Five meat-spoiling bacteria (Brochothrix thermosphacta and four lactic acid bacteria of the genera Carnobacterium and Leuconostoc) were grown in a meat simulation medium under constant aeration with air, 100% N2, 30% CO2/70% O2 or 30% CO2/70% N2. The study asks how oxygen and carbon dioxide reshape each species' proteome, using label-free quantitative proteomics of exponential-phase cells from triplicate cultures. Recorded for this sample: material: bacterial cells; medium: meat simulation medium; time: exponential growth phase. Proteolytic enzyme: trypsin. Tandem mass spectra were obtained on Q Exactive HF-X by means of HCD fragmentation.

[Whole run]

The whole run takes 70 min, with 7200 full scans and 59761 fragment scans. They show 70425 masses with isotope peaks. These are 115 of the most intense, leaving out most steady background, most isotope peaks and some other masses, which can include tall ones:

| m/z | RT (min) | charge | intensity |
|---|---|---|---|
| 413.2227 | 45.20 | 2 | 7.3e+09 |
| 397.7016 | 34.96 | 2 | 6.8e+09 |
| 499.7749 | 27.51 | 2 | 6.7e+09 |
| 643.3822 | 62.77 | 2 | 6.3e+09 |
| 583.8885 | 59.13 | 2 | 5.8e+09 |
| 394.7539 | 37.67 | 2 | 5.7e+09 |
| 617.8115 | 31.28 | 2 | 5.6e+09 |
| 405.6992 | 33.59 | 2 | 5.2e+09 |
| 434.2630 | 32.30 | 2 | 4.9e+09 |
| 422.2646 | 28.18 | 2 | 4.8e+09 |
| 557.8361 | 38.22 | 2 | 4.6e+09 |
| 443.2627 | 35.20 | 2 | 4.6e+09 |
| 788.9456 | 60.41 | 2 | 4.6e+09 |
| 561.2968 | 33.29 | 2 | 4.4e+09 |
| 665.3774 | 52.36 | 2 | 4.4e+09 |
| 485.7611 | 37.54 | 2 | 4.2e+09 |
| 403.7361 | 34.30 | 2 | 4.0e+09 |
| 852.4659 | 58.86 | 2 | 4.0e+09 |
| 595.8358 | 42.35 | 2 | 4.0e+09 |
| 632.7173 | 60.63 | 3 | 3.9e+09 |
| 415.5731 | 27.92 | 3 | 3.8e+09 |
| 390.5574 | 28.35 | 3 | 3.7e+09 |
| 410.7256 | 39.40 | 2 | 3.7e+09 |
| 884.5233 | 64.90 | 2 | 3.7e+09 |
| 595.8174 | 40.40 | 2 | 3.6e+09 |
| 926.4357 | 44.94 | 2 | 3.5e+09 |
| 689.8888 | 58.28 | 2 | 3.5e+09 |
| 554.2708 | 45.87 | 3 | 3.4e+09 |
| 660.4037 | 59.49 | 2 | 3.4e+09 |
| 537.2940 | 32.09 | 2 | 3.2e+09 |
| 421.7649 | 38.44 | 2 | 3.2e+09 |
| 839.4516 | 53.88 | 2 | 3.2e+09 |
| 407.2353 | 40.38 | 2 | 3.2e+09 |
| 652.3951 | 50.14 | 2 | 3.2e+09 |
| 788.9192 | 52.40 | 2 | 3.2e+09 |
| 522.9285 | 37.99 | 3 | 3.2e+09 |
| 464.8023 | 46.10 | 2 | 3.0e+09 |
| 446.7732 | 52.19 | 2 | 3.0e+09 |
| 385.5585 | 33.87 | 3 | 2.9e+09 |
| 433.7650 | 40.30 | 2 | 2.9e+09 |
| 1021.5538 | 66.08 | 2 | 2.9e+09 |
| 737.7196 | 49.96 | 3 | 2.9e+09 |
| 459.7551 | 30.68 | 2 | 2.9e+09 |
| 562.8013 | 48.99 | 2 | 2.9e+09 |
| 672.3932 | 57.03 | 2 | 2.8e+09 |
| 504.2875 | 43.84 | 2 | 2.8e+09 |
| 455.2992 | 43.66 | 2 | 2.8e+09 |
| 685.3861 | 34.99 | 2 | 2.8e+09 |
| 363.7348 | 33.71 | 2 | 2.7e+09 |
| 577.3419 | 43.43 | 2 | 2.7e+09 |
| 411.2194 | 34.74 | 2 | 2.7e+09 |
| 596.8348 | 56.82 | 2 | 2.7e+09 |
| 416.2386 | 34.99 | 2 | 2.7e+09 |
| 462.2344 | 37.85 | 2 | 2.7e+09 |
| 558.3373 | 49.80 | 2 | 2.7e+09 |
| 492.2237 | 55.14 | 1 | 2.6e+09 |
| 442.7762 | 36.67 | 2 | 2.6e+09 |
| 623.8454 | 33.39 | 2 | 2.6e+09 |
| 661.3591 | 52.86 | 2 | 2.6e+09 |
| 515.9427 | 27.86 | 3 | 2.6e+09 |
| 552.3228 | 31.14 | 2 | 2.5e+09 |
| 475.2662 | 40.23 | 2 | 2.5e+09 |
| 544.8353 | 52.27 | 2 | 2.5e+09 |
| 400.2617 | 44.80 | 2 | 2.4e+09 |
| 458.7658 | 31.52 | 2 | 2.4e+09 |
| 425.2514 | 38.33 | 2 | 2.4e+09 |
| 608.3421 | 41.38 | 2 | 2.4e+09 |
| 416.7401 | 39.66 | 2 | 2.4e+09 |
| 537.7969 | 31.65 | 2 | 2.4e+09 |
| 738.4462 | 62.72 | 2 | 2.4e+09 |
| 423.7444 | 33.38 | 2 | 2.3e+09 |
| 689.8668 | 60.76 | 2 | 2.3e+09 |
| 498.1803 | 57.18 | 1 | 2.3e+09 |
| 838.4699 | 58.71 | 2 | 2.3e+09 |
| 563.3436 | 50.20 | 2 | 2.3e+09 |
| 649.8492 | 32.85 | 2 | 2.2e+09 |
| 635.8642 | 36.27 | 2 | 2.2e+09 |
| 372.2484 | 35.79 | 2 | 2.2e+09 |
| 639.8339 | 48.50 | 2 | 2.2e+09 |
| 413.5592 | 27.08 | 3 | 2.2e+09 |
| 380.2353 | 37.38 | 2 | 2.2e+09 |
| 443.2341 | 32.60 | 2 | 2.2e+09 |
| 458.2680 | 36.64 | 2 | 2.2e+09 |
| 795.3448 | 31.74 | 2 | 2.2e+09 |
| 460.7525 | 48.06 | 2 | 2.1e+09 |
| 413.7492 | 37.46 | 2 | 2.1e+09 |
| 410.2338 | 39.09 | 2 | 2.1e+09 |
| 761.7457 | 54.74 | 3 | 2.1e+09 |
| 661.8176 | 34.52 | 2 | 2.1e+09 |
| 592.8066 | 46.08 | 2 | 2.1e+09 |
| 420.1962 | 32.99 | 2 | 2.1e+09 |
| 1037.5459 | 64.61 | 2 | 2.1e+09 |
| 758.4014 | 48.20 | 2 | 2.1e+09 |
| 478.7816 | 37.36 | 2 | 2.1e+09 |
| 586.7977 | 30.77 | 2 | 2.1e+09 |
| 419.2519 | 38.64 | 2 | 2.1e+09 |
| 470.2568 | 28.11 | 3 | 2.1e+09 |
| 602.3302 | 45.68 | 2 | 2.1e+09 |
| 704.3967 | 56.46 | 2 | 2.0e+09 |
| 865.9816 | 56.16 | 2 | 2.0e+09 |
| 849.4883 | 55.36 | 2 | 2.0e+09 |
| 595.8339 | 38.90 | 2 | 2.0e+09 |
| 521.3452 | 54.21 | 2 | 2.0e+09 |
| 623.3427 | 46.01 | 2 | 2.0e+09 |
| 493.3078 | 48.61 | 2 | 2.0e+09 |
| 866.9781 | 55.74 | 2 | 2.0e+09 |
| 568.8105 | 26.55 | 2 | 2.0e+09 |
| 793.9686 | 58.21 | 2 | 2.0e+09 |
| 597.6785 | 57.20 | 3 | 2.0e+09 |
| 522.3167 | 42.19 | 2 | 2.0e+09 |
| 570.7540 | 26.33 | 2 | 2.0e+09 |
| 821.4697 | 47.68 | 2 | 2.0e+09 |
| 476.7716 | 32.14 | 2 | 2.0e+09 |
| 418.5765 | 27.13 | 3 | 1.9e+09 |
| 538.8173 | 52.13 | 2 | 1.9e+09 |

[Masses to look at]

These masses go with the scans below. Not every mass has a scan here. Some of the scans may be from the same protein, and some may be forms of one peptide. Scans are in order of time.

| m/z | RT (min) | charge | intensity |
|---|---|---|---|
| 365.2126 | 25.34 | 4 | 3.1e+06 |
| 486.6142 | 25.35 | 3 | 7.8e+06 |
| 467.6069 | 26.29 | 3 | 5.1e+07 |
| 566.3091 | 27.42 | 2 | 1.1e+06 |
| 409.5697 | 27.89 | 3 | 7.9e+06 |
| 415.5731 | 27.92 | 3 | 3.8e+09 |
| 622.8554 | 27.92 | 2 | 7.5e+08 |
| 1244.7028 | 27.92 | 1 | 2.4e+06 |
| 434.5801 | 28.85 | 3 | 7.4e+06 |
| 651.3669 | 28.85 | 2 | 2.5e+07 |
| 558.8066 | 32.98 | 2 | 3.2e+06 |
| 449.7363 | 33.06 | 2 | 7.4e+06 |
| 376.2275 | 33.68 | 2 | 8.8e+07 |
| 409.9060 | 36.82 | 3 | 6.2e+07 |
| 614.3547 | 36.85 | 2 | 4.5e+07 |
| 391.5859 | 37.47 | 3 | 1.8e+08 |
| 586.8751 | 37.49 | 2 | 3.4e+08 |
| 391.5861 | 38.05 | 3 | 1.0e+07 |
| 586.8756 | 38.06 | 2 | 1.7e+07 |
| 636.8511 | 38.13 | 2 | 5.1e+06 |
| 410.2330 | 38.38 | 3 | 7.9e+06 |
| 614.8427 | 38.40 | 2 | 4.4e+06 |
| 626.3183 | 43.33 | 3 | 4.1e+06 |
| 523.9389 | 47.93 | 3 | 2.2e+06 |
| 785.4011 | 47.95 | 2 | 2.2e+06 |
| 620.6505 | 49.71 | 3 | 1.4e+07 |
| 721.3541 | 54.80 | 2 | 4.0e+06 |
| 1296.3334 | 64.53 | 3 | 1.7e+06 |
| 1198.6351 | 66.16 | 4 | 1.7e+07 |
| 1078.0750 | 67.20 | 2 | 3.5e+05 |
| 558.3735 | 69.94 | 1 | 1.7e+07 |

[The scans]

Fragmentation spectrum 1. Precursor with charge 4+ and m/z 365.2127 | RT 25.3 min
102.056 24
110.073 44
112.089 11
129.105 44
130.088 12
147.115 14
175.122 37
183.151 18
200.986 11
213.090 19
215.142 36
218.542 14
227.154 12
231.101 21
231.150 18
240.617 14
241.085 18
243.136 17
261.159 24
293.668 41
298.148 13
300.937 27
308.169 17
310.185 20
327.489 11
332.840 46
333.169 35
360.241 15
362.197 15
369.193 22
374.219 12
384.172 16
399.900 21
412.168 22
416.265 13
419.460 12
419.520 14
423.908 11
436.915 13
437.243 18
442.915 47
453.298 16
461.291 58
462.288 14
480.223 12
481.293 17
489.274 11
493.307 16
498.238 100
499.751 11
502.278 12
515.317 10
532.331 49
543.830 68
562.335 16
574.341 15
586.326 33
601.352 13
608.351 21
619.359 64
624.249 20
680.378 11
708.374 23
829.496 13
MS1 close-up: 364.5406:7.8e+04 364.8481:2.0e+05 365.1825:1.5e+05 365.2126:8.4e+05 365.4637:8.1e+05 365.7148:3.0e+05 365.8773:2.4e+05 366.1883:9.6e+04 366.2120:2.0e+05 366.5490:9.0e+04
Interpretation: IEETRPLSATK[Carbamidomethyl]R, probability 90%
Source protein: Small ribosomal subunit protein uS17 (rpsQ, A0A1D2KD04)
Assignments:
175.122	y_1 +R
360.241	y_2 +K[Carbamidomethyl]
461.291	y_3 +T
231.150	y_3++
532.331	y_4 +A
619.359	y_5 +S
310.185	y_5++
829.496	y_7 +PL
493.307	y_8++ +R
543.830	y_9++ +T
608.351	y_10++ +E
243.136	b_2 +IE
601.352	y_5-H2O
708.374	b_6-H2O
215.142	a_2
102.056	imm(E)
112.089	imm(R-NH3)

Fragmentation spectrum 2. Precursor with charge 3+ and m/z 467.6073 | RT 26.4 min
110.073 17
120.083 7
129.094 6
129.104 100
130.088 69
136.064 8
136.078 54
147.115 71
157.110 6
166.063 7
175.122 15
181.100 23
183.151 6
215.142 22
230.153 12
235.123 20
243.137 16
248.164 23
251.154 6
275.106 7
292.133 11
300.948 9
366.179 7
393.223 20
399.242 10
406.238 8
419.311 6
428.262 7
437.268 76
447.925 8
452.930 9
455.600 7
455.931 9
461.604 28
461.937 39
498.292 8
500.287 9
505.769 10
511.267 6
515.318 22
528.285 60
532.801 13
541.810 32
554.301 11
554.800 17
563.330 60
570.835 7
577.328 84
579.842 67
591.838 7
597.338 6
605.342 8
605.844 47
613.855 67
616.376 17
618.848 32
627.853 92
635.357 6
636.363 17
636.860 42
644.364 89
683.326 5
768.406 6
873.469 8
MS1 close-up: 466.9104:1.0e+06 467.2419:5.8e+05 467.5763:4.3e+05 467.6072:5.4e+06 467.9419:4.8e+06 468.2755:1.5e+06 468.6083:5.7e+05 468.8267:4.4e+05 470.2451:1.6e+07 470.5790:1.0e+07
Interpretation: RIEETRPLSATK, probability 99%
Source protein: Small ribosomal subunit protein uS17 (rpsQ, A0A1D2KD04)
Assignments:
147.115	y_1 +K
248.164	y_2 +T
406.238	y_4 +SA
616.376	y_6 +PL
437.268	y_8++ +TR
399.242	b_3 +RIE
528.285	b_4 +E
393.223	b_6++ +TR
498.292	b_8++ +PL
541.810	b_9++ +S
577.328	b_10++ +A
627.853	b_11++ +T
129.104	y_1-H2O
130.088	y_1-NH3
230.153	y_2-H2O
428.262	y_8-H2O++
613.855	y_11-H2O++
768.406	b_6-NH3
532.801	b_9-H2O++
618.848	b_11-H2O++
500.287	a_4
461.604	prec-H2O+++
215.142	internal IE-CO
243.137	internal IE
461.937	prec-H2O+++ iso1

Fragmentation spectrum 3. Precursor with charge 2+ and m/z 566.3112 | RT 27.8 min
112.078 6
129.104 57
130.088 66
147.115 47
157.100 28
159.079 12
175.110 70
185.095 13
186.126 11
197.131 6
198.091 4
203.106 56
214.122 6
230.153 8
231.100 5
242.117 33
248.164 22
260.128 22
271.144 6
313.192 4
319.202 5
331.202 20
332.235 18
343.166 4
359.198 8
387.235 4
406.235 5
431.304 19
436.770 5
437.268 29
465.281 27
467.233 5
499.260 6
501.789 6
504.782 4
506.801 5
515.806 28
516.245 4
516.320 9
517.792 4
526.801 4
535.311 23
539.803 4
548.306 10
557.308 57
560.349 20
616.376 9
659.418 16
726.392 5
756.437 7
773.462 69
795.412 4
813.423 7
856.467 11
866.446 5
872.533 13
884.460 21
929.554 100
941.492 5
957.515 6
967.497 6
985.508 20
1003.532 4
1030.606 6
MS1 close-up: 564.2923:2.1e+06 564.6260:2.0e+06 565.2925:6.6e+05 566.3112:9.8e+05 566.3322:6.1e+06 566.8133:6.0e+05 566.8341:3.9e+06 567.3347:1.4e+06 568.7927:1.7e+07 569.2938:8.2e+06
Relative to scan 2, this peptide measures about 269.19 Da lighter. The peaks in common include that scan's y_1, y_2, y_4, y_6 and y_8++.
Interpretation: EETRPLSATK, probability 99%
Source protein: Small ribosomal subunit protein uS17 (rpsQ, A0A1D2KD04)
Assignments:
147.115	y_1 +K
248.164	y_2 +T
319.202	y_3 +A
406.235	y_4 +S
616.376	y_6 +PL
437.268	y_8++ +TR
501.789	y_9++ +E
516.245	b_4
726.392	b_6 +PL
813.423	b_7 +S
884.460	b_8 +A
985.508	b_9 +T
129.104	y_1-H2O
130.088	y_1-NH3
230.153	y_2-H2O
795.412	b_7-H2O
866.446	b_8-H2O
967.497	b_9-H2O
231.100	a_2
856.467	a_8
957.515	a_9
557.308	prec-H2O++
242.117	internal SAT-H2O
260.128	internal SAT

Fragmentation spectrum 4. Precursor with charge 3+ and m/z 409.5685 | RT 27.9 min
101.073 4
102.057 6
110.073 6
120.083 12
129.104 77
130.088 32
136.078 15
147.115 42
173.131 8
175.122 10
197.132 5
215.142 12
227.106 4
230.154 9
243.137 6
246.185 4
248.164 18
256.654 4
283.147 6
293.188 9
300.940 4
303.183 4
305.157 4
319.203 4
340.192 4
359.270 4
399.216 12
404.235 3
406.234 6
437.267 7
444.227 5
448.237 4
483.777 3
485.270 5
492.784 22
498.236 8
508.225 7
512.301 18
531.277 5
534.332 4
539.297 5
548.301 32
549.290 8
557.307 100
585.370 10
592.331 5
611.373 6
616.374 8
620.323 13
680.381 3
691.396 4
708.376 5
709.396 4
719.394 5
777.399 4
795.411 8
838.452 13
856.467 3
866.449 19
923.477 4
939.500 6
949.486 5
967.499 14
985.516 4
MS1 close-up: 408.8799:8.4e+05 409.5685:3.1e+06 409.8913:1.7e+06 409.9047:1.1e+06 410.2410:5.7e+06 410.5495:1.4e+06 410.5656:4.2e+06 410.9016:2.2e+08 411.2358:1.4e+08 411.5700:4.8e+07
Against scan 3, the neutral mass is about 95.08 Da heavier. Recurring here: that scan's y_1, y_2, y_3, y_4, y_6 and y_8++.
Interpretation: IEE[Dehydrated]TRPLSATK, probability 80%; alternatively IEET[Dehydrated]RPLSATK, probability 5%
Source protein: Small ribosomal subunit protein uS17 (rpsQ, A0A1D2KD04)
Assignments, assuming the first:
147.115	y_1 +K
248.164	y_2 +T
319.203	y_3 +A
406.234	y_4 +S
616.374	y_6 +PL
437.267	y_8++ +TR
492.784	y_9++ +E[Dehydrated]
557.307	y_10++ +E
243.137	b_2 +IE
708.376	b_6
129.104	y_1-H2O
130.088	y_1-NH3
230.154	y_2-H2O
483.777	y_9-H2O++
548.301	y_10-H2O++
215.142	a_2
680.381	a_6
498.236	internal EE[Dehydrated]TR
102.057	imm(E)

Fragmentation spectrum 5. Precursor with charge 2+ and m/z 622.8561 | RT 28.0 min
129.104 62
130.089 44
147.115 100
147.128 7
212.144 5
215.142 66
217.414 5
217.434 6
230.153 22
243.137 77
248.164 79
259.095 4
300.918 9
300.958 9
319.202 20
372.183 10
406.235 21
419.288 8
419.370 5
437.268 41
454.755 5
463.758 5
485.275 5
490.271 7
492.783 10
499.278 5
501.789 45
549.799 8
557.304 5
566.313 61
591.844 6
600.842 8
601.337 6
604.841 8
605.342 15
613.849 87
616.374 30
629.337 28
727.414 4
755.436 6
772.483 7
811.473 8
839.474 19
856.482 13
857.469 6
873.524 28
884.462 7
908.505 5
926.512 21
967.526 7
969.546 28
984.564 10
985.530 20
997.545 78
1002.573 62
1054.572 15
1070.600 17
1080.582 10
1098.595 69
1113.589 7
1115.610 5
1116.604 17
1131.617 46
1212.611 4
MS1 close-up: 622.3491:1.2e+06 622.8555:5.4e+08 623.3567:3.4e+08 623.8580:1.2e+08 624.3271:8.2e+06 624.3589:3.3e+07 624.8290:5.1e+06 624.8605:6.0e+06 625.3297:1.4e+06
Against scan 3, this peptide measures about 113.09 Da heavier. Recurring here: scan 3's y_1, y_2, y_3, y_4, y_6, y_8++ and y_9++. Moved by the same mass: that scan's b_4 to 629.337 (b_5 here), b_6 to 839.474 (b_7 here), b_7 to 926.512 (b_8 here), b_8 to 997.545 (b_9 here), b_9 to 1098.595 (b_10 here).
Interpretation: IEETRPLSATK, probability 99%
Source protein: Small ribosomal subunit protein uS17 (rpsQ, A0A1D2KD04)
Assignments:
147.115	y_1 +K
248.164	y_2 +T
319.202	y_3 +A
406.235	y_4 +S
616.374	y_6 +PL
772.483	y_7 +R
873.524	y_8 +T
437.268	y_8++
1002.573	y_9 +E
501.789	y_9++
1131.617	y_10 +E
566.313	y_10++
243.137	b_2 +IE
372.183	b_3 +E
629.337	b_5 +TR
839.474	b_7 +PL
926.512	b_8 +S
463.758	b_8++
997.545	b_9 +A
499.278	b_9++
1098.595	b_10 +T
549.799	b_10++
129.104	y_1-H2O
130.089	y_1-NH3
230.153	y_2-H2O
984.564	y_9-H2O
492.783	y_9-H2O++
557.304	y_10-H2O++
908.505	b_8-H2O
454.755	b_8-H2O++
490.271	b_9-H2O++
1080.582	b_10-H2O
215.142	a_2
601.337	a_5
811.473	a_7
969.546	a_9
1070.600	a_10
613.849	prec-H2O++
259.095	internal EE

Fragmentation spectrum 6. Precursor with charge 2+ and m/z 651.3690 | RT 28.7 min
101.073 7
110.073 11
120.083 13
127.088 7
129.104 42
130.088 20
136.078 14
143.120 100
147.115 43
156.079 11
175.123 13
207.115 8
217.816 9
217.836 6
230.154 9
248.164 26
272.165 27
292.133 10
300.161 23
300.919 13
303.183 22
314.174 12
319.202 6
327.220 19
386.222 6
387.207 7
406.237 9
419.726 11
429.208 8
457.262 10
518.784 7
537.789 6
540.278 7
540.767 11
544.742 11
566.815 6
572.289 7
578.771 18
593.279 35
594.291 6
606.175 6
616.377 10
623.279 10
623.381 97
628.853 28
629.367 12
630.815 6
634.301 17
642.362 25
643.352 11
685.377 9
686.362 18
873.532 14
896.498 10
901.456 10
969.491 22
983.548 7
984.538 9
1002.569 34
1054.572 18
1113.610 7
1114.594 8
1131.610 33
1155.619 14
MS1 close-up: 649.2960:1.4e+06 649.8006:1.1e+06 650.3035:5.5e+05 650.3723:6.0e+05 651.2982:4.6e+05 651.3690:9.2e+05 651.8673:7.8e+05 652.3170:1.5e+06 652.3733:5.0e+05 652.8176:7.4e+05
Against scan 5, this peptide measures about 57.03 Da heavier. Recurring here: scan 5's y_1, y_2, y_3, y_4, y_6, y_8, y_9 and y_10. Shifted by that mass: that scan's b_2 to 300.161, b_3 to 429.208, b_5 to 686.362, b_7 to 896.498, b_9 to 1054.572.
Interpretation: [Carbamidomethyl]-IEETRPLSATK, probability 90%
Source protein: Small ribosomal subunit protein uS17 (rpsQ, A0A1D2KD04)
Assignments:
147.115	y_1 +K
248.164	y_2 +T
319.202	y_3 +A
406.237	y_4 +S
616.377	y_6 +PL
873.532	y_8 +TR
1002.569	y_9 +E
1131.610	y_10 +E
300.161	b_2 +[Carbamidomethyl]-IE
429.208	b_3 +E
686.362	b_5 +TR
896.498	b_7 +PL
1054.572	b_9 +SA
1155.619	b_10 +T
129.104	y_1-H2O
130.088	y_1-NH3
230.154	y_2-H2O
1113.610	y_10-H2O
1114.594	y_10-NH3
518.784	b_9-H2O++
143.120	a_1
272.165	a_2
642.362	prec-H2O++
387.207	internal ETR

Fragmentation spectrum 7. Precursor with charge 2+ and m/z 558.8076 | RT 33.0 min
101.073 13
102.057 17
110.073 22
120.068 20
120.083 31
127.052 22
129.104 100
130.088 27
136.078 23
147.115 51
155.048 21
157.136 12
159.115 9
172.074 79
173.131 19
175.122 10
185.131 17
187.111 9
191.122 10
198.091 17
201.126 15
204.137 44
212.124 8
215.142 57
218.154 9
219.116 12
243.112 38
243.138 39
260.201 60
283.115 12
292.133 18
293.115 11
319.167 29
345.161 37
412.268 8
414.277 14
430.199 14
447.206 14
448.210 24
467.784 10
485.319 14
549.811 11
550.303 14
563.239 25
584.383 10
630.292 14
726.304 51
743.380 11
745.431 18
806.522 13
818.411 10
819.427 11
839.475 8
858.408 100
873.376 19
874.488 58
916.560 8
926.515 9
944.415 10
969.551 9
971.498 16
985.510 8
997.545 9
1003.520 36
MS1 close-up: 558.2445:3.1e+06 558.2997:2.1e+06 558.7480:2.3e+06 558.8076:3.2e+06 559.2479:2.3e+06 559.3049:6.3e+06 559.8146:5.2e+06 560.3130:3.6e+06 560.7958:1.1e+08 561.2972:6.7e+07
Against scan 5, this peptide measures about 128.10 Da lighter. Shared peaks include that scan's b_2, b_7, b_8 and b_9. Shifted by that mass: that scan's y_2 to 120.068 (y_1 here), y_8 to 745.431 (y_7 here), y_10 to 1003.520 (y_9 here).
Interpretation: IEETRPLSAT, probability 75%; alternatively none of these, probability 25%
Source protein: Small ribosomal subunit protein uS17 (rpsQ, A0A1D2KD04), if the peptide is right
Assignments:
120.068	y_1 +T
745.431	y_7
1003.520	y_9 +EE
243.138	b_2 +IE
839.475	b_7
926.515	b_8 +S
997.545	b_9 +A
102.057	y_1-H2O
985.510	y_9-H2O
215.142	a_2
969.551	a_9

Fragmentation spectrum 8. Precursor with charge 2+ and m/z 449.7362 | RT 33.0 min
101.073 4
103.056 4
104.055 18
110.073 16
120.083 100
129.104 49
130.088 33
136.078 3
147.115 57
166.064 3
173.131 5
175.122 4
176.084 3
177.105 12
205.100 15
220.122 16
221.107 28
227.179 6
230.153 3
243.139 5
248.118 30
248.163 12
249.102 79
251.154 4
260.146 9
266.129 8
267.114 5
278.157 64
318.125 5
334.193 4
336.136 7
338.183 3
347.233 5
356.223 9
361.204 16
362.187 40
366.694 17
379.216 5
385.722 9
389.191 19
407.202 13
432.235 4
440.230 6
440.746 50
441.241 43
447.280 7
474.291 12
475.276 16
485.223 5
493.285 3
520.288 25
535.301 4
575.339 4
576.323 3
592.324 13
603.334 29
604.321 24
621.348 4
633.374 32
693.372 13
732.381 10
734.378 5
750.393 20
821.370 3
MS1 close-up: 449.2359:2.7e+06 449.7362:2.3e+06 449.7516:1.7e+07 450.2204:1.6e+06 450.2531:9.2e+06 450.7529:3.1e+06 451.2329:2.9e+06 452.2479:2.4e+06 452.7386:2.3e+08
Interpretation: FGTGGMVTK isolated at M+1, probability 99%
Source protein: Glutamate 5-kinase (proB, A0A1D2KX62)
Assignments:
147.115	y_1 +K
248.163	y_2 +T
347.233	y_3 +V
535.301	y_5 +GM
592.324	y_6 +G
693.372	y_7 +T
750.393	y_8 +G
205.100	b_2 +FG
129.104	y_1-H2O
130.088	y_1-NH3
230.153	y_2-H2O
338.183	y_7-H2O++
732.381	y_8-H2O
366.694	y_8-H2O++
177.105	a_2
278.157	a_3
440.230	prec-H2O++
389.191	internal GMVT
104.055	imm(M)
120.083	imm(F)

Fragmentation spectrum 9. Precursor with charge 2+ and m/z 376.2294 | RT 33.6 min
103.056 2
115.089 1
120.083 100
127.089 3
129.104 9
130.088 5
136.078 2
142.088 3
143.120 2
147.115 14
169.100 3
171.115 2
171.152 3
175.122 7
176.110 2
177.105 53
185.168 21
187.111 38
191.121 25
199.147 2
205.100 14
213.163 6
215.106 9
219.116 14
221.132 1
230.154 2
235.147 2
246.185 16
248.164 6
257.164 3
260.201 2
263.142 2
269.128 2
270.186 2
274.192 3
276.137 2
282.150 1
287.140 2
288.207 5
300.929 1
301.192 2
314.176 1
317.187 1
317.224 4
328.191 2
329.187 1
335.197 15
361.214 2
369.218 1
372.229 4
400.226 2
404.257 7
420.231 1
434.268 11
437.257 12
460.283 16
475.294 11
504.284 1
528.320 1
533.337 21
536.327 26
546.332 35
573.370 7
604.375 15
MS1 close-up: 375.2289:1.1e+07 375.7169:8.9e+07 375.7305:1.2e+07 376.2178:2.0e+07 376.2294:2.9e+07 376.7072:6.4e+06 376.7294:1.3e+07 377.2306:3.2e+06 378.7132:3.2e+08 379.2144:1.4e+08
Interpretation: FAVVSTK, probability 90%
Source protein: Glucokinase (glcK, A0A1D2LU08)
Assignments:
147.115	y_1 +K
248.164	y_2 +T
335.197	y_3 +S
434.268	y_4 +V
533.337	y_5 +V
604.375	y_6 +A
219.116	b_2 +FA
504.284	b_5 +VVS
129.104	y_1-H2O
130.088	y_1-NH3
230.154	y_2-H2O
317.187	y_3-H2O
191.121	a_2
270.186	internal AVV
120.083	imm(F)

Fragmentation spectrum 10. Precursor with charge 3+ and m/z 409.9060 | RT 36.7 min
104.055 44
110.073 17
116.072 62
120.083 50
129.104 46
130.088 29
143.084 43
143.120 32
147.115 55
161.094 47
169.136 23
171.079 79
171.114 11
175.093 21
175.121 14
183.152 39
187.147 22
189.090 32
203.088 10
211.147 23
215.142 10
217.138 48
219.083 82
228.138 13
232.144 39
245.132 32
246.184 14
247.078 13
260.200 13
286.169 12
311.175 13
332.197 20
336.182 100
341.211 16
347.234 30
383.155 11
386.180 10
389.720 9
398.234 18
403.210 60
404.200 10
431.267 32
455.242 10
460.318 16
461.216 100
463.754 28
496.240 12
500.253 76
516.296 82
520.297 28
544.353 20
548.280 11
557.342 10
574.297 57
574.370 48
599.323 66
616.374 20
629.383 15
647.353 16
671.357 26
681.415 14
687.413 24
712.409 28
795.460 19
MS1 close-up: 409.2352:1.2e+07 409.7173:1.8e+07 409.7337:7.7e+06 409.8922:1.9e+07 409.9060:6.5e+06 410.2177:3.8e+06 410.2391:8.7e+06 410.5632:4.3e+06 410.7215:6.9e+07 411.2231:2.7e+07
Interpretation: LRDDVLLNNR, probability 98%
Source protein: Glucokinase (glcK, A0A1D2LU08)
Assignments:
175.121	y_1 +R
403.210	y_3 +NN
516.296	y_4 +L
629.383	y_5 +L
500.253	b_4
599.323	b_5 +V
712.409	b_6 +L
386.180	y_3-NH3
Likely co-fragmented peptide: STLMNHIVGQK/3 at m/z 409.90, with y_1 147.115, b_2 189.090, y_3 332.197, y_4 431.267, y_5 544.353, y_6 681.415, y_7 795.460

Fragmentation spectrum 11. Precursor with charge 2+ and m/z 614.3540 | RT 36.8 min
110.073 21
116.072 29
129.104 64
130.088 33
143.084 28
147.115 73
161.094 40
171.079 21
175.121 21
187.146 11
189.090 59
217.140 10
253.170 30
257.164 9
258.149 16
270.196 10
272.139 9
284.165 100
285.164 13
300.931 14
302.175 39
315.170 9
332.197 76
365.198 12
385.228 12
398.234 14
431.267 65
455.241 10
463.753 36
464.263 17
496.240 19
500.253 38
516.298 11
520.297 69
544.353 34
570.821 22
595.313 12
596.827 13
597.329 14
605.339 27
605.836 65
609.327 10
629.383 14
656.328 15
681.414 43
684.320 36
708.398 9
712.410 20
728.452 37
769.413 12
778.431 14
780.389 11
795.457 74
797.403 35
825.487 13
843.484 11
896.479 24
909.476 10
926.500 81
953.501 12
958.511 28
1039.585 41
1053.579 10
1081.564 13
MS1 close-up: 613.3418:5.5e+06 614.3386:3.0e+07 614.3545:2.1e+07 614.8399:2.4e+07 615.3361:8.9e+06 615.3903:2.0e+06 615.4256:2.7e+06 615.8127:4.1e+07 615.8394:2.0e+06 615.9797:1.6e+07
The same neutral mass as scan 10, at another charge and at about the same time. Recurring here: scan 10's b_4, b_6, y_1, y_4 and y_5.
Interpretation: LRDDVLLNNR, probability 99%
Source protein: Glucokinase (glcK, A0A1D2LU08)
Assignments:
175.121	y_1 +R
516.298	y_4 +LNN
629.383	y_5 +L
728.452	y_6 +V
843.484	y_7 +D
958.511	y_8 +D
270.196	b_2 +LR
385.228	b_3 +D
500.253	b_4 +D
712.410	b_6 +VL
825.487	b_7 +L
1053.579	b_9 +NN
272.139	y_2-NH3
253.170	b_2-NH3
605.836	prec-NH3++
Likely co-fragmented peptide: STLMNHIVGQK/2 at m/z 614.34, with y_1 147.115, b_2 189.090, b_3 302.175, y_3 332.197, y_4 431.267, y_5 544.353, y_6 681.414, b_6 684.320, y_7 795.457, b_8 896.479, y_8 926.500, b_9 953.501, y_9 1039.585, b_10 1081.564

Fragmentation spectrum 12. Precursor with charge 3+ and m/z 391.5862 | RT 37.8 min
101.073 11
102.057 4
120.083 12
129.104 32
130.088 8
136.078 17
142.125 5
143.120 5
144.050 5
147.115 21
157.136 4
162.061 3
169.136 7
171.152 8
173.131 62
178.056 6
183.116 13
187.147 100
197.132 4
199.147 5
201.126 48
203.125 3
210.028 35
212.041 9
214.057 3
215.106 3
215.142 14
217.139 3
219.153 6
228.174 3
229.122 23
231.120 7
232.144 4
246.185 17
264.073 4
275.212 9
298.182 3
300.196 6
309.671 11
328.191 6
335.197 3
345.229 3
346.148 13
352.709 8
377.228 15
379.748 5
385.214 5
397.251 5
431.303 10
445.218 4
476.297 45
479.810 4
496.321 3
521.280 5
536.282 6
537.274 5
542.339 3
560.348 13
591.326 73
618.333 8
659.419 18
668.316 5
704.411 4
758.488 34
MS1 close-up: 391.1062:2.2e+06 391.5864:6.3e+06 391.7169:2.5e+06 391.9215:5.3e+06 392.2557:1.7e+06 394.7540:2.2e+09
Interpretation: TITVVVEGVKK, probability 99%
Source protein: Small ribosomal subunit protein uS17 (rpsQ, A0A1D2KD04)
Assignments:
147.115	y_1 +K
275.212	y_2 +K
431.303	y_4 +GV
560.348	y_5 +E
659.419	y_6 +V
758.488	y_7 +V
379.748	y_7++
479.810	y_9++ +TV
215.142	b_2 +TI
129.104	y_1-H2O
130.088	y_1-NH3
542.339	y_5-H2O
197.132	b_2-H2O
298.182	b_3-H2O
397.251	b_4-H2O
496.321	b_5-H2O
187.147	a_2
300.196	internal TVV
328.191	internal VVE
385.214	internal VVEG
102.057	imm(E)

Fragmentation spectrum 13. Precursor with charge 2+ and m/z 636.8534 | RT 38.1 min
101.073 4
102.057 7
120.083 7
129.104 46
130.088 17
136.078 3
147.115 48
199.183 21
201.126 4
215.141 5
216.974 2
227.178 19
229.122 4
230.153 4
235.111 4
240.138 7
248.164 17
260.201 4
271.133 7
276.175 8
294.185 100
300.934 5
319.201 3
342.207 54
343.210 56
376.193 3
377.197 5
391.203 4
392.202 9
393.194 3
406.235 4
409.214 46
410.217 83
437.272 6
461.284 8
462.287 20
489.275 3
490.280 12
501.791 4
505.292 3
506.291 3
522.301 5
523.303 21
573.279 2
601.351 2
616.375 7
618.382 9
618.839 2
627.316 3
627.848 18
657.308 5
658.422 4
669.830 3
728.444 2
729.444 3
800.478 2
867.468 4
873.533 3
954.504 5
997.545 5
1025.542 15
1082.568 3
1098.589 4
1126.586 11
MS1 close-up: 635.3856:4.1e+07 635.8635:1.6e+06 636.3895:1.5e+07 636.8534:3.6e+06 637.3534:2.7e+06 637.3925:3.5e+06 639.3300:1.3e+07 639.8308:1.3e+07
Against scan 5, this peptide measures about 27.99 Da heavier. Shared peaks include that scan's y_1, y_2, y_3, y_4, y_6, y_8, y_8++ and y_9++. Shifted by that mass: that scan's b_2 to 271.133, b_7 to 867.468, b_8 to 954.504, b_9 to 1025.542, b_10 to 1126.586.
Interpretation: [Formyl]-IEETRPLSATK, probability 90%
Source protein: Small ribosomal subunit protein uS17 (rpsQ, A0A1D2KD04)
Assignments:
147.115	y_1 +K
248.164	y_2 +T
319.201	y_3 +A
406.235	y_4 +S
616.375	y_6 +PL
873.533	y_8 +TR
437.272	y_8++
501.791	y_9++ +E
271.133	b_2 +[Formyl]-IE
867.468	b_7
954.504	b_8 +S
1025.542	b_9 +A
1126.586	b_10 +T
129.104	y_1-H2O
130.088	y_1-NH3
230.153	y_2-H2O
997.545	a_9
1098.589	a_10
627.848	prec-H2O++
102.057	imm(E)

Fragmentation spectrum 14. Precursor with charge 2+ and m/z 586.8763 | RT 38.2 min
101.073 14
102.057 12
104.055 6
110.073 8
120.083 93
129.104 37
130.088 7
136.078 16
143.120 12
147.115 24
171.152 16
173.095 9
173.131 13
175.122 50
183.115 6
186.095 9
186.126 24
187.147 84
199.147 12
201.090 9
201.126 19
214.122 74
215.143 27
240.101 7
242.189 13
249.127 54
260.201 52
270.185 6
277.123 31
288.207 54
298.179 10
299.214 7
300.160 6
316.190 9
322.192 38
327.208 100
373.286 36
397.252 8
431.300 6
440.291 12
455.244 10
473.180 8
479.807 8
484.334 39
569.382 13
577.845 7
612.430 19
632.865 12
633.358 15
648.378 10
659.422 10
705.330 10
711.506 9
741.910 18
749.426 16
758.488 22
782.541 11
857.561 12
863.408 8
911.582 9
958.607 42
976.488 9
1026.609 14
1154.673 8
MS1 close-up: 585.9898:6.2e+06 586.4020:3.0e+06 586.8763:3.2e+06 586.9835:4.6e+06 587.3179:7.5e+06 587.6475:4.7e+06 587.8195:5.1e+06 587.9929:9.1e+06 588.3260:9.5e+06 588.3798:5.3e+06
Same neutral mass as scan 12, at another charge and at about the same time. Shared peaks include that scan's b_2, y_1, y_4, y_6, y_7 and y_9++.
Interpretation: TITVVVEGVKK, probability 99%
Source protein: Small ribosomal subunit protein uS17 (rpsQ, A0A1D2KD04)
Assignments:
147.115	y_1 +K
431.300	y_4 +GVK
659.422	y_6 +VE
758.488	y_7 +V
857.561	y_8 +V
958.607	y_9 +T
479.807	y_9++
215.143	b_2 +TI
316.190	b_3 +T
129.104	y_1-H2O
130.088	y_1-NH3
298.179	b_3-H2O
397.252	b_4-H2O
187.147	a_2
102.057	imm(E)
Likely co-fragmented peptide: FEAEQQDEAVKPLVR/3 at m/z 586.98, with y_1 175.122, b_2 277.123, y_4 484.334, y_5 612.430, y_7 782.541, y_8 911.582, y_9 1026.609, y_10 1154.673

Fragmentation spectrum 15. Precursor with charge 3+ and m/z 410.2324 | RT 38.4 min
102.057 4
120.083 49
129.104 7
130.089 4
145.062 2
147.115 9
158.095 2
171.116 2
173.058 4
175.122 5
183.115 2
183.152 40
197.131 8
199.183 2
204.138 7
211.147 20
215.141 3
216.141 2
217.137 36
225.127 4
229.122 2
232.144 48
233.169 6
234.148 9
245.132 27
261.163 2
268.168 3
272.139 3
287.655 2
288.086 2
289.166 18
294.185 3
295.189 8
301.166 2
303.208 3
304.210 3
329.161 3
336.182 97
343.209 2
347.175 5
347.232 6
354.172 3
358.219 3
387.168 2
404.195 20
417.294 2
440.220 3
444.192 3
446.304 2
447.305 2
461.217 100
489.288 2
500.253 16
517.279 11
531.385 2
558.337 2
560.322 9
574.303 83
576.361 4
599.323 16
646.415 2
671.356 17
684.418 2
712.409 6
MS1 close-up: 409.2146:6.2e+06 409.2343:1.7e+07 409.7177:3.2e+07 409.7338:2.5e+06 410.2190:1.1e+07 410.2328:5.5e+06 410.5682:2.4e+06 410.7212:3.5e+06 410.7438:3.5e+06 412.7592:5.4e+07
Relative to scan 10, this peptide measures about 0.98 Da heavier. The peaks in common include that scan's b_4, b_5, b_6 and y_1. Moved by the same mass: scan 10's y_3 to 404.195, y_4 to 517.279.
Interpretation: LRDDVLLN[Deamidated]NR, probability 90%
Source protein: Glucokinase (glcK, A0A1D2LU08)
Assignments:
175.122	y_1 +R
289.166	y_2 +N
404.195	y_3 +N[Deamidated]
517.279	y_4 +L
500.253	b_4
599.323	b_5 +V
712.409	b_6 +L
158.095	y_1-NH3
272.139	y_2-NH3
387.168	y_3-NH3
684.418	a_6

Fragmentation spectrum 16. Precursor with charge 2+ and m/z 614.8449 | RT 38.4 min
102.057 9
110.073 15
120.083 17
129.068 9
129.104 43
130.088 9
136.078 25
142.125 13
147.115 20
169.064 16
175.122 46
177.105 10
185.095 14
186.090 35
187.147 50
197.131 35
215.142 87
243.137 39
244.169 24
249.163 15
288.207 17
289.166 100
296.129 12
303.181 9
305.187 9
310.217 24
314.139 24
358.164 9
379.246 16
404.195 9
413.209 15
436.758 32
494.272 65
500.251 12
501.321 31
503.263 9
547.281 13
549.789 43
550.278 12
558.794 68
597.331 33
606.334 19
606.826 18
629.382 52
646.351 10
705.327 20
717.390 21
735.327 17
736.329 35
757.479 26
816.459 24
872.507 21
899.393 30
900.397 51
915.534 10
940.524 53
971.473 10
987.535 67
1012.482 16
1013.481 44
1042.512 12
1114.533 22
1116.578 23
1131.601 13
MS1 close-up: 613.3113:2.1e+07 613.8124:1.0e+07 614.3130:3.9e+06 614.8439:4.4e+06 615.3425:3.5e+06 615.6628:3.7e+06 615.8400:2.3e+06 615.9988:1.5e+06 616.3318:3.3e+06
Interpretation: LRDDVLLN[Deamidated]NR, probability 35%; alternatively none of these, probability 65%
Source protein: Glucokinase (glcK, A0A1D2LU08), if the peptide is right
Assignments:
175.122	y_1 +R
289.166	y_2 +N
404.195	y_3 +N[Deamidated]
500.251	b_4
940.524	b_8
549.789	y_9-NH3++
606.334	prec-NH3++

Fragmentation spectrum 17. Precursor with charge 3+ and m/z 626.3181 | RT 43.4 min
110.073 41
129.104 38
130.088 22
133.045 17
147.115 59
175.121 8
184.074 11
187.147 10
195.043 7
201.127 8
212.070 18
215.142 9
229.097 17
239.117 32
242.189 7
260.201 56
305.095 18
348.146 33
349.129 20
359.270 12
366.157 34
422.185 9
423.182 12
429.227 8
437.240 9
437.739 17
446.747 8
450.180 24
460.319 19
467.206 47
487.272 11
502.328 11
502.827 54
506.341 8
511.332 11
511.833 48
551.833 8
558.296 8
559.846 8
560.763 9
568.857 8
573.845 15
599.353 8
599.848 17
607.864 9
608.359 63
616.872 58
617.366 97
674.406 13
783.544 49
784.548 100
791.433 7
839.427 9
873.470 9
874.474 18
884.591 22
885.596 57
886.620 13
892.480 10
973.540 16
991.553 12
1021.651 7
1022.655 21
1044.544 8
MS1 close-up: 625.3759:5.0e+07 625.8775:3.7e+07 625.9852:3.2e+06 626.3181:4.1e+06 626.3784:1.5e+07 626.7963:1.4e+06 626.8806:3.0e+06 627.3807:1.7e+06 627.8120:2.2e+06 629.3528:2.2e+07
Interpretation: unassigned

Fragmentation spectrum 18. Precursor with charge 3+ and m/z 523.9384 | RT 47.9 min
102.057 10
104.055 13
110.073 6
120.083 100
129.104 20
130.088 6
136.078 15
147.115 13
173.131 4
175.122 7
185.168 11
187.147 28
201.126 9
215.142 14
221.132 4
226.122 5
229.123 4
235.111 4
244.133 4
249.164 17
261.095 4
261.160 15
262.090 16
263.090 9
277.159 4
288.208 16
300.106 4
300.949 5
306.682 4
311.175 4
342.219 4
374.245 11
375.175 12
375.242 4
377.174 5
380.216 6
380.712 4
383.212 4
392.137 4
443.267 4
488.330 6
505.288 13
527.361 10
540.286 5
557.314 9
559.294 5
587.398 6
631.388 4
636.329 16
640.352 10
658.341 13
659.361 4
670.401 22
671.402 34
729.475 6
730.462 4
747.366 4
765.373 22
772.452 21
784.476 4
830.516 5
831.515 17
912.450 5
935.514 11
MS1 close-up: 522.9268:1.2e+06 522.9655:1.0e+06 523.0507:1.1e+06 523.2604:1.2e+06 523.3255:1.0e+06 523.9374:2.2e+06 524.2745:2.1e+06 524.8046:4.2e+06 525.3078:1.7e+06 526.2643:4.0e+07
Interpretation: KNVTNTFEMMLNK, probability 99%
Source protein: Glutamate 5-kinase (proB, A0A1D2KX62)
Assignments:
147.115	y_1 +K
261.160	y_2 +N
374.245	y_3 +L
505.288	y_4 +M
636.329	y_5 +M
765.373	y_6 +E
912.450	y_7 +F
342.219	b_3 +KNV
443.267	b_4 +T
557.314	b_5 +N
129.104	y_1-H2O
130.088	y_1-NH3
244.133	y_2-NH3
747.366	y_6-H2O
226.122	b_2-NH3
540.286	b_5-NH3
640.352	b_6-H2O
392.137	internal EMM
102.057	imm(E)
104.055	imm(M)
120.083	imm(F)

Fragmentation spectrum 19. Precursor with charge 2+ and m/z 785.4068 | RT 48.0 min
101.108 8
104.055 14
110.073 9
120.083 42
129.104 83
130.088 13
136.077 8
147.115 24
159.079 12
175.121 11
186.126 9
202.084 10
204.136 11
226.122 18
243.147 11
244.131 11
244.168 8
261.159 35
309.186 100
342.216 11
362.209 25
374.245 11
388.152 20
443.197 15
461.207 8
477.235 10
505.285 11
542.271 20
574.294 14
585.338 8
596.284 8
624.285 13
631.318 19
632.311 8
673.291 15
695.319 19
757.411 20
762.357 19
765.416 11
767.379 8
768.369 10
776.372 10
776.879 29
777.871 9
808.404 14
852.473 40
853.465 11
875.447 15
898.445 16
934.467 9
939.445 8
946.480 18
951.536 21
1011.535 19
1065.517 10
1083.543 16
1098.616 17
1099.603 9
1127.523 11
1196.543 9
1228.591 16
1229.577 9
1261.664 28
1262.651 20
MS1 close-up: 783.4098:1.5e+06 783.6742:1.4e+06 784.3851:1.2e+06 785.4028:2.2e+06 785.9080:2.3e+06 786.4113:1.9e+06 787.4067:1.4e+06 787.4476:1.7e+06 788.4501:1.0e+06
Same neutral mass as scan 18, in a different charge state and at about the same time. Recurring here: scan 18's b_3, y_1, y_2, y_3 and y_4.
Interpretation: KNVTNTFEMMLNK, probability 99%
Source protein: Glutamate 5-kinase (proB, A0A1D2KX62)
Assignments:
147.115	y_1 +K
261.159	y_2 +N
374.245	y_3 +L
505.285	y_4 +M
1127.523	y_9
1228.591	y_10 +T
243.147	b_2 +KN
342.216	b_3 +V
934.467	b_8
1065.517	b_9 +M
1196.543	b_10 +M
129.104	y_1-H2O
130.088	y_1-NH3
244.131	y_2-NH3
226.122	b_2-NH3
101.108	a_1
776.879	prec-NH3++
104.055	imm(M)
120.083	imm(F)

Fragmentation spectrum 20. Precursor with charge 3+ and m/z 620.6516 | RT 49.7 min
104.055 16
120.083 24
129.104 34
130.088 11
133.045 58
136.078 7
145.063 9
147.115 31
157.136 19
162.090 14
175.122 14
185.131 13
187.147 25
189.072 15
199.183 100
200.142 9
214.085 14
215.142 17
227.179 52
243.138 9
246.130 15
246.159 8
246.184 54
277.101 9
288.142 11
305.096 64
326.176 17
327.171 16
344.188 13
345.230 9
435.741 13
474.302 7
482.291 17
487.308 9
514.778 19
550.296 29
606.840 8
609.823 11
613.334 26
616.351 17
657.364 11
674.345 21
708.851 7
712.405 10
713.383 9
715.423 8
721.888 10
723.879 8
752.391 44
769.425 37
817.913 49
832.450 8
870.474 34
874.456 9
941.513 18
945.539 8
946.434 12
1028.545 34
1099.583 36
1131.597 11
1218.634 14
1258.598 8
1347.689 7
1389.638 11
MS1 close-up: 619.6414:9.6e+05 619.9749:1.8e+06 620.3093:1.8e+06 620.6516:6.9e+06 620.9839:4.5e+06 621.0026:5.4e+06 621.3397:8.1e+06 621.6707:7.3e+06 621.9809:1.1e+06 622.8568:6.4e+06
Interpretation: SGC[Carbamidomethyl]LETIASATGVMHVAR, probability 99%
Source protein: Glucokinase (glcK, A0A1D2LU08)
Assignments:
175.122	y_1 +R
246.159	y_2 +A
345.230	y_3 +V
482.291	y_4 +H
613.334	y_5 +M
712.405	y_6 +V
769.425	y_7 +G
870.474	y_8 +T
435.741	y_8++
941.513	y_9 +A
1028.545	y_10 +S
514.778	y_10++
1099.583	y_11 +A
550.296	y_11++
606.840	y_12++ +I
657.364	y_13++ +T
721.888	y_14++ +E
145.063	b_2 +SG
305.096	b_3 +C[Carbamidomethyl]
277.101	a_3
288.142	internal GVM
326.176	internal LET-H2O
344.188	internal LET
104.055	imm(M)
133.045	imm(C(cam))
Likely co-fragmented peptide: LLMGVESGEIDKDIDVK/3 at m/z 621.00, with y_1 147.115, b_2 227.179, y_2 246.184, y_4 474.302, y_7 832.450, y_8 945.539, y_11 1218.634, y_12 1347.689

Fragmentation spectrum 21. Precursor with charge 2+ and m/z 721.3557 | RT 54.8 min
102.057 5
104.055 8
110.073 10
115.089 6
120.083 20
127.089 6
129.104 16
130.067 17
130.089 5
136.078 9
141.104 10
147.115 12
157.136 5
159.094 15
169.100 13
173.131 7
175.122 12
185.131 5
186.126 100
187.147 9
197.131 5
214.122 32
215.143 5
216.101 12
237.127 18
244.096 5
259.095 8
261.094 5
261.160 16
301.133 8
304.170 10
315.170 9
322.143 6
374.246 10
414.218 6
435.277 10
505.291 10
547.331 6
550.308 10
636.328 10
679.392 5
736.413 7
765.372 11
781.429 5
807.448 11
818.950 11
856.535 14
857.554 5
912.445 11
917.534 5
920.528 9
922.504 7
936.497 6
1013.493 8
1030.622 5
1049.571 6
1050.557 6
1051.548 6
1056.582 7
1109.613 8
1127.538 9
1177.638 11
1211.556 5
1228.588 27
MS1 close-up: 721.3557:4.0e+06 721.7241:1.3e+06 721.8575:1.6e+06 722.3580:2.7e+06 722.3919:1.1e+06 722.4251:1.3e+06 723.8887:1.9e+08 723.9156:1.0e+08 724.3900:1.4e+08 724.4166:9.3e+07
Relative to scan 18, this peptide measures about 128.10 Da lighter. The peaks in common include that scan's y_1, y_2, y_3, y_4, y_5, y_6 and y_7. Moved by the same mass: that scan's b_3 to 214.122 (b_2 here), b_4 to 315.170 (b_3 here).
Interpretation: NVTNTFEMMLNK, probability 99%
Source protein: Glutamate 5-kinase (proB, A0A1D2KX62)
Assignments:
147.115	y_1 +K
261.160	y_2 +N
374.246	y_3 +L
505.291	y_4 +M
636.328	y_5 +M
765.372	y_6 +E
912.445	y_7 +F
1013.493	y_8 +T
1127.538	y_9 +N
1228.588	y_10 +T
214.122	b_2 +NV
315.170	b_3 +T
129.104	y_1-H2O
130.089	y_1-NH3
1211.556	y_10-NH3
186.126	a_2
216.101	internal TN
261.094	internal EM
102.057	imm(E)
104.055	imm(M)
120.083	imm(F)

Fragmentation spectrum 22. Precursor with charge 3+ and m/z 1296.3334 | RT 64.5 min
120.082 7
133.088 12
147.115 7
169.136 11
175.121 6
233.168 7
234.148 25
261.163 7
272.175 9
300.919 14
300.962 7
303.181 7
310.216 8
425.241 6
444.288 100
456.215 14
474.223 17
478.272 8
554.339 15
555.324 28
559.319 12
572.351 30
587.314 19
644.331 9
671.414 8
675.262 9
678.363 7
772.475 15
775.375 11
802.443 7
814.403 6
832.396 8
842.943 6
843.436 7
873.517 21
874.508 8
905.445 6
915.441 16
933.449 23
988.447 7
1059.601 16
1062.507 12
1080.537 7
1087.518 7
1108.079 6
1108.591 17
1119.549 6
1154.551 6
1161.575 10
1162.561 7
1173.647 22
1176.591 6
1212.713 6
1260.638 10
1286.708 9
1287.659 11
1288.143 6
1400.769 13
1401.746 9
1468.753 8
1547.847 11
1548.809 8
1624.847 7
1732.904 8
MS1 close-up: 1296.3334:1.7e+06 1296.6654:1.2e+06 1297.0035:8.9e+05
Interpretation: SDITGIGMGTP[Oxidation]GSINYTDGTVVNAFNLNWTTVQPISK isolated at M+2, probability 99%
Source protein: Glucokinase (glcK, A0A1D2LU08)
Assignments:
147.115	y_1 +K
234.148	y_2 +S
444.288	y_4 +PI
572.351	y_5 +Q
671.414	y_6 +V
772.475	y_7 +T
873.517	y_8 +T
1059.601	y_9 +W
1173.647	y_10 +N
1286.708	y_11 +L
1400.769	y_12 +N
1547.847	y_13 +F
1732.904	y_15 +NA
474.223	b_5
587.314	b_6 +I
644.331	b_7 +G
775.375	b_8 +M
832.396	b_9 +G
933.449	b_10 +T
554.339	y_5-H2O
555.324	y_5-NH3
456.215	b_5-H2O
814.403	b_9-H2O
915.441	b_10-H2O
559.319	a_6
120.082	imm(F)

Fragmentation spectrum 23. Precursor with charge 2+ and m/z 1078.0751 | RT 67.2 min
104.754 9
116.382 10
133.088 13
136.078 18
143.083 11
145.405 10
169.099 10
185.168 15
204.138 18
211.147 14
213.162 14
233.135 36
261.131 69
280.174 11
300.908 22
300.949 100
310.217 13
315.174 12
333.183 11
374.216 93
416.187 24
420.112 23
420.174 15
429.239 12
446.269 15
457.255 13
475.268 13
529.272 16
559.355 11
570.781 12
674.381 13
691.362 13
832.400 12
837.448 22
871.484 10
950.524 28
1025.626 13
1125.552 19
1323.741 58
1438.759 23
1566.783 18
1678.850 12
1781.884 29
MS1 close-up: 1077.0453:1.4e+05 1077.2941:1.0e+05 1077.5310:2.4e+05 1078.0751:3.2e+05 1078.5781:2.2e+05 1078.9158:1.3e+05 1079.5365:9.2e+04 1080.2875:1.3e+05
Interpretation: M[Oxidation]LITNGADPYILYDLLEGK, probability 99%
Source protein: Glutamate 5-kinase (proB, A0A1D2KX62)
Assignments:
204.138	y_2 +GK
333.183	y_3 +E
446.269	y_4 +L
559.355	y_5 +L
674.381	y_6 +D
837.448	y_7 +Y
950.524	y_8 +L
1323.741	y_11 +PYI
1438.759	y_12 +D
261.131	b_2 +M[Oxidation]L
374.216	b_3 +I
475.268	b_4 +T
832.400	b_8
315.174	y_3-H2O
429.239	y_4-NH3
310.217	b_3-CH4SO
457.255	b_4-H2O
233.135	a_2
136.078	imm(Y)

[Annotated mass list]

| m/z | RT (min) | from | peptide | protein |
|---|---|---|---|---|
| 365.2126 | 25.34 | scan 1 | IEETRPLSATK[Carbamidomethyl]R | rpsQ |
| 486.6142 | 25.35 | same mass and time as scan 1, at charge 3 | IEETRPLSATK[Carbamidomethyl]R | rpsQ |
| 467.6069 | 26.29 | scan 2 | RIEETRPLSATK | rpsQ |
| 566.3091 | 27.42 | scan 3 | EETRPLSATK | rpsQ |
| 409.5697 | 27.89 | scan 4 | IEE[Dehydrated]TRPLSATK (site uncertain) | rpsQ |
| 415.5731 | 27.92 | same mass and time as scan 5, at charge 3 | IEETRPLSATK | rpsQ |
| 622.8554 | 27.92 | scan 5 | IEETRPLSATK | rpsQ |
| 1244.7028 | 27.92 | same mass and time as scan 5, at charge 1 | IEETRPLSATK | rpsQ |
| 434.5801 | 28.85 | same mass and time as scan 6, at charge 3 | [Carbamidomethyl]-IEETRPLSATK | rpsQ |
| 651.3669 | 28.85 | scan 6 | [Carbamidomethyl]-IEETRPLSATK | rpsQ |
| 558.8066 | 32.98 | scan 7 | IEETRPLSAT (uncertain) | rpsQ, if the peptide is right |
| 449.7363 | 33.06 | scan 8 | FGTGGMVTK isolated at M+1 | proB |
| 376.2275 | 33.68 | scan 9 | FAVVSTK | glcK |
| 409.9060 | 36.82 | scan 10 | LRDDVLLNNR | glcK |
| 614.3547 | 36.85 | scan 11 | LRDDVLLNNR | glcK |
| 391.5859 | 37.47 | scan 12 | TITVVVEGVKK | rpsQ |
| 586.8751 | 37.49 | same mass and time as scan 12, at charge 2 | TITVVVEGVKK | rpsQ |
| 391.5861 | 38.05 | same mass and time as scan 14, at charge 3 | TITVVVEGVKK | rpsQ |
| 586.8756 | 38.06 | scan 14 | TITVVVEGVKK | rpsQ |
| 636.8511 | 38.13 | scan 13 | [Formyl]-IEETRPLSATK | rpsQ |
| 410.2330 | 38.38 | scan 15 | LRDDVLLN[Deamidated]NR | glcK |
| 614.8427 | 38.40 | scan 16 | LRDDVLLN[Deamidated]NR (only a guess) | glcK, if the peptide is right |
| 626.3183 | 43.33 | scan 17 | no label | - |
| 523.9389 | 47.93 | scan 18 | KNVTNTFEMMLNK | proB |
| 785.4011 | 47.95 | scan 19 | KNVTNTFEMMLNK | proB |
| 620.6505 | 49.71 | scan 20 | SGC[Carbamidomethyl]LETIASATGVMHVAR | glcK |
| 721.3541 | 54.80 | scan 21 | NVTNTFEMMLNK | proB |
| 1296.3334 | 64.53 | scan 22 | SDITGIGMGTP[Oxidation]GSINYTDGTVVNAFNLNWTTVQPISK isolated at M+2 | glcK |
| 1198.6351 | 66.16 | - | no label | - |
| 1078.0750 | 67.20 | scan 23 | M[Oxidation]LITNGADPYILYDLLEGK | proB |
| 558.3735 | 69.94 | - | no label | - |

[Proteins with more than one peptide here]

- Scans 1, 2, 3, 4, 5, 6, 12, 13 and 14: 5 peptides of Small ribosomal subunit protein uS17 (rpsQ, A0A1D2KD04). These scans cover residues 22-32 and 62-74 of its 87 residues. Scan 7 may belong here too.
- Scans 8, 18, 19, 21 and 23: 4 peptides of Glutamate 5-kinase (proB, A0A1D2KX62). These scans cover residues 119-131, 217-225 and 239-257 of its 266 residues.
- Scans 9, 10, 11, 15, 20 and 22: 4 peptides of Glucokinase (glcK, A0A1D2LU08). These scans cover residues 17-23, 63-99, 182-199 and 211-220 of its 321 residues. Scan 16 may belong here too.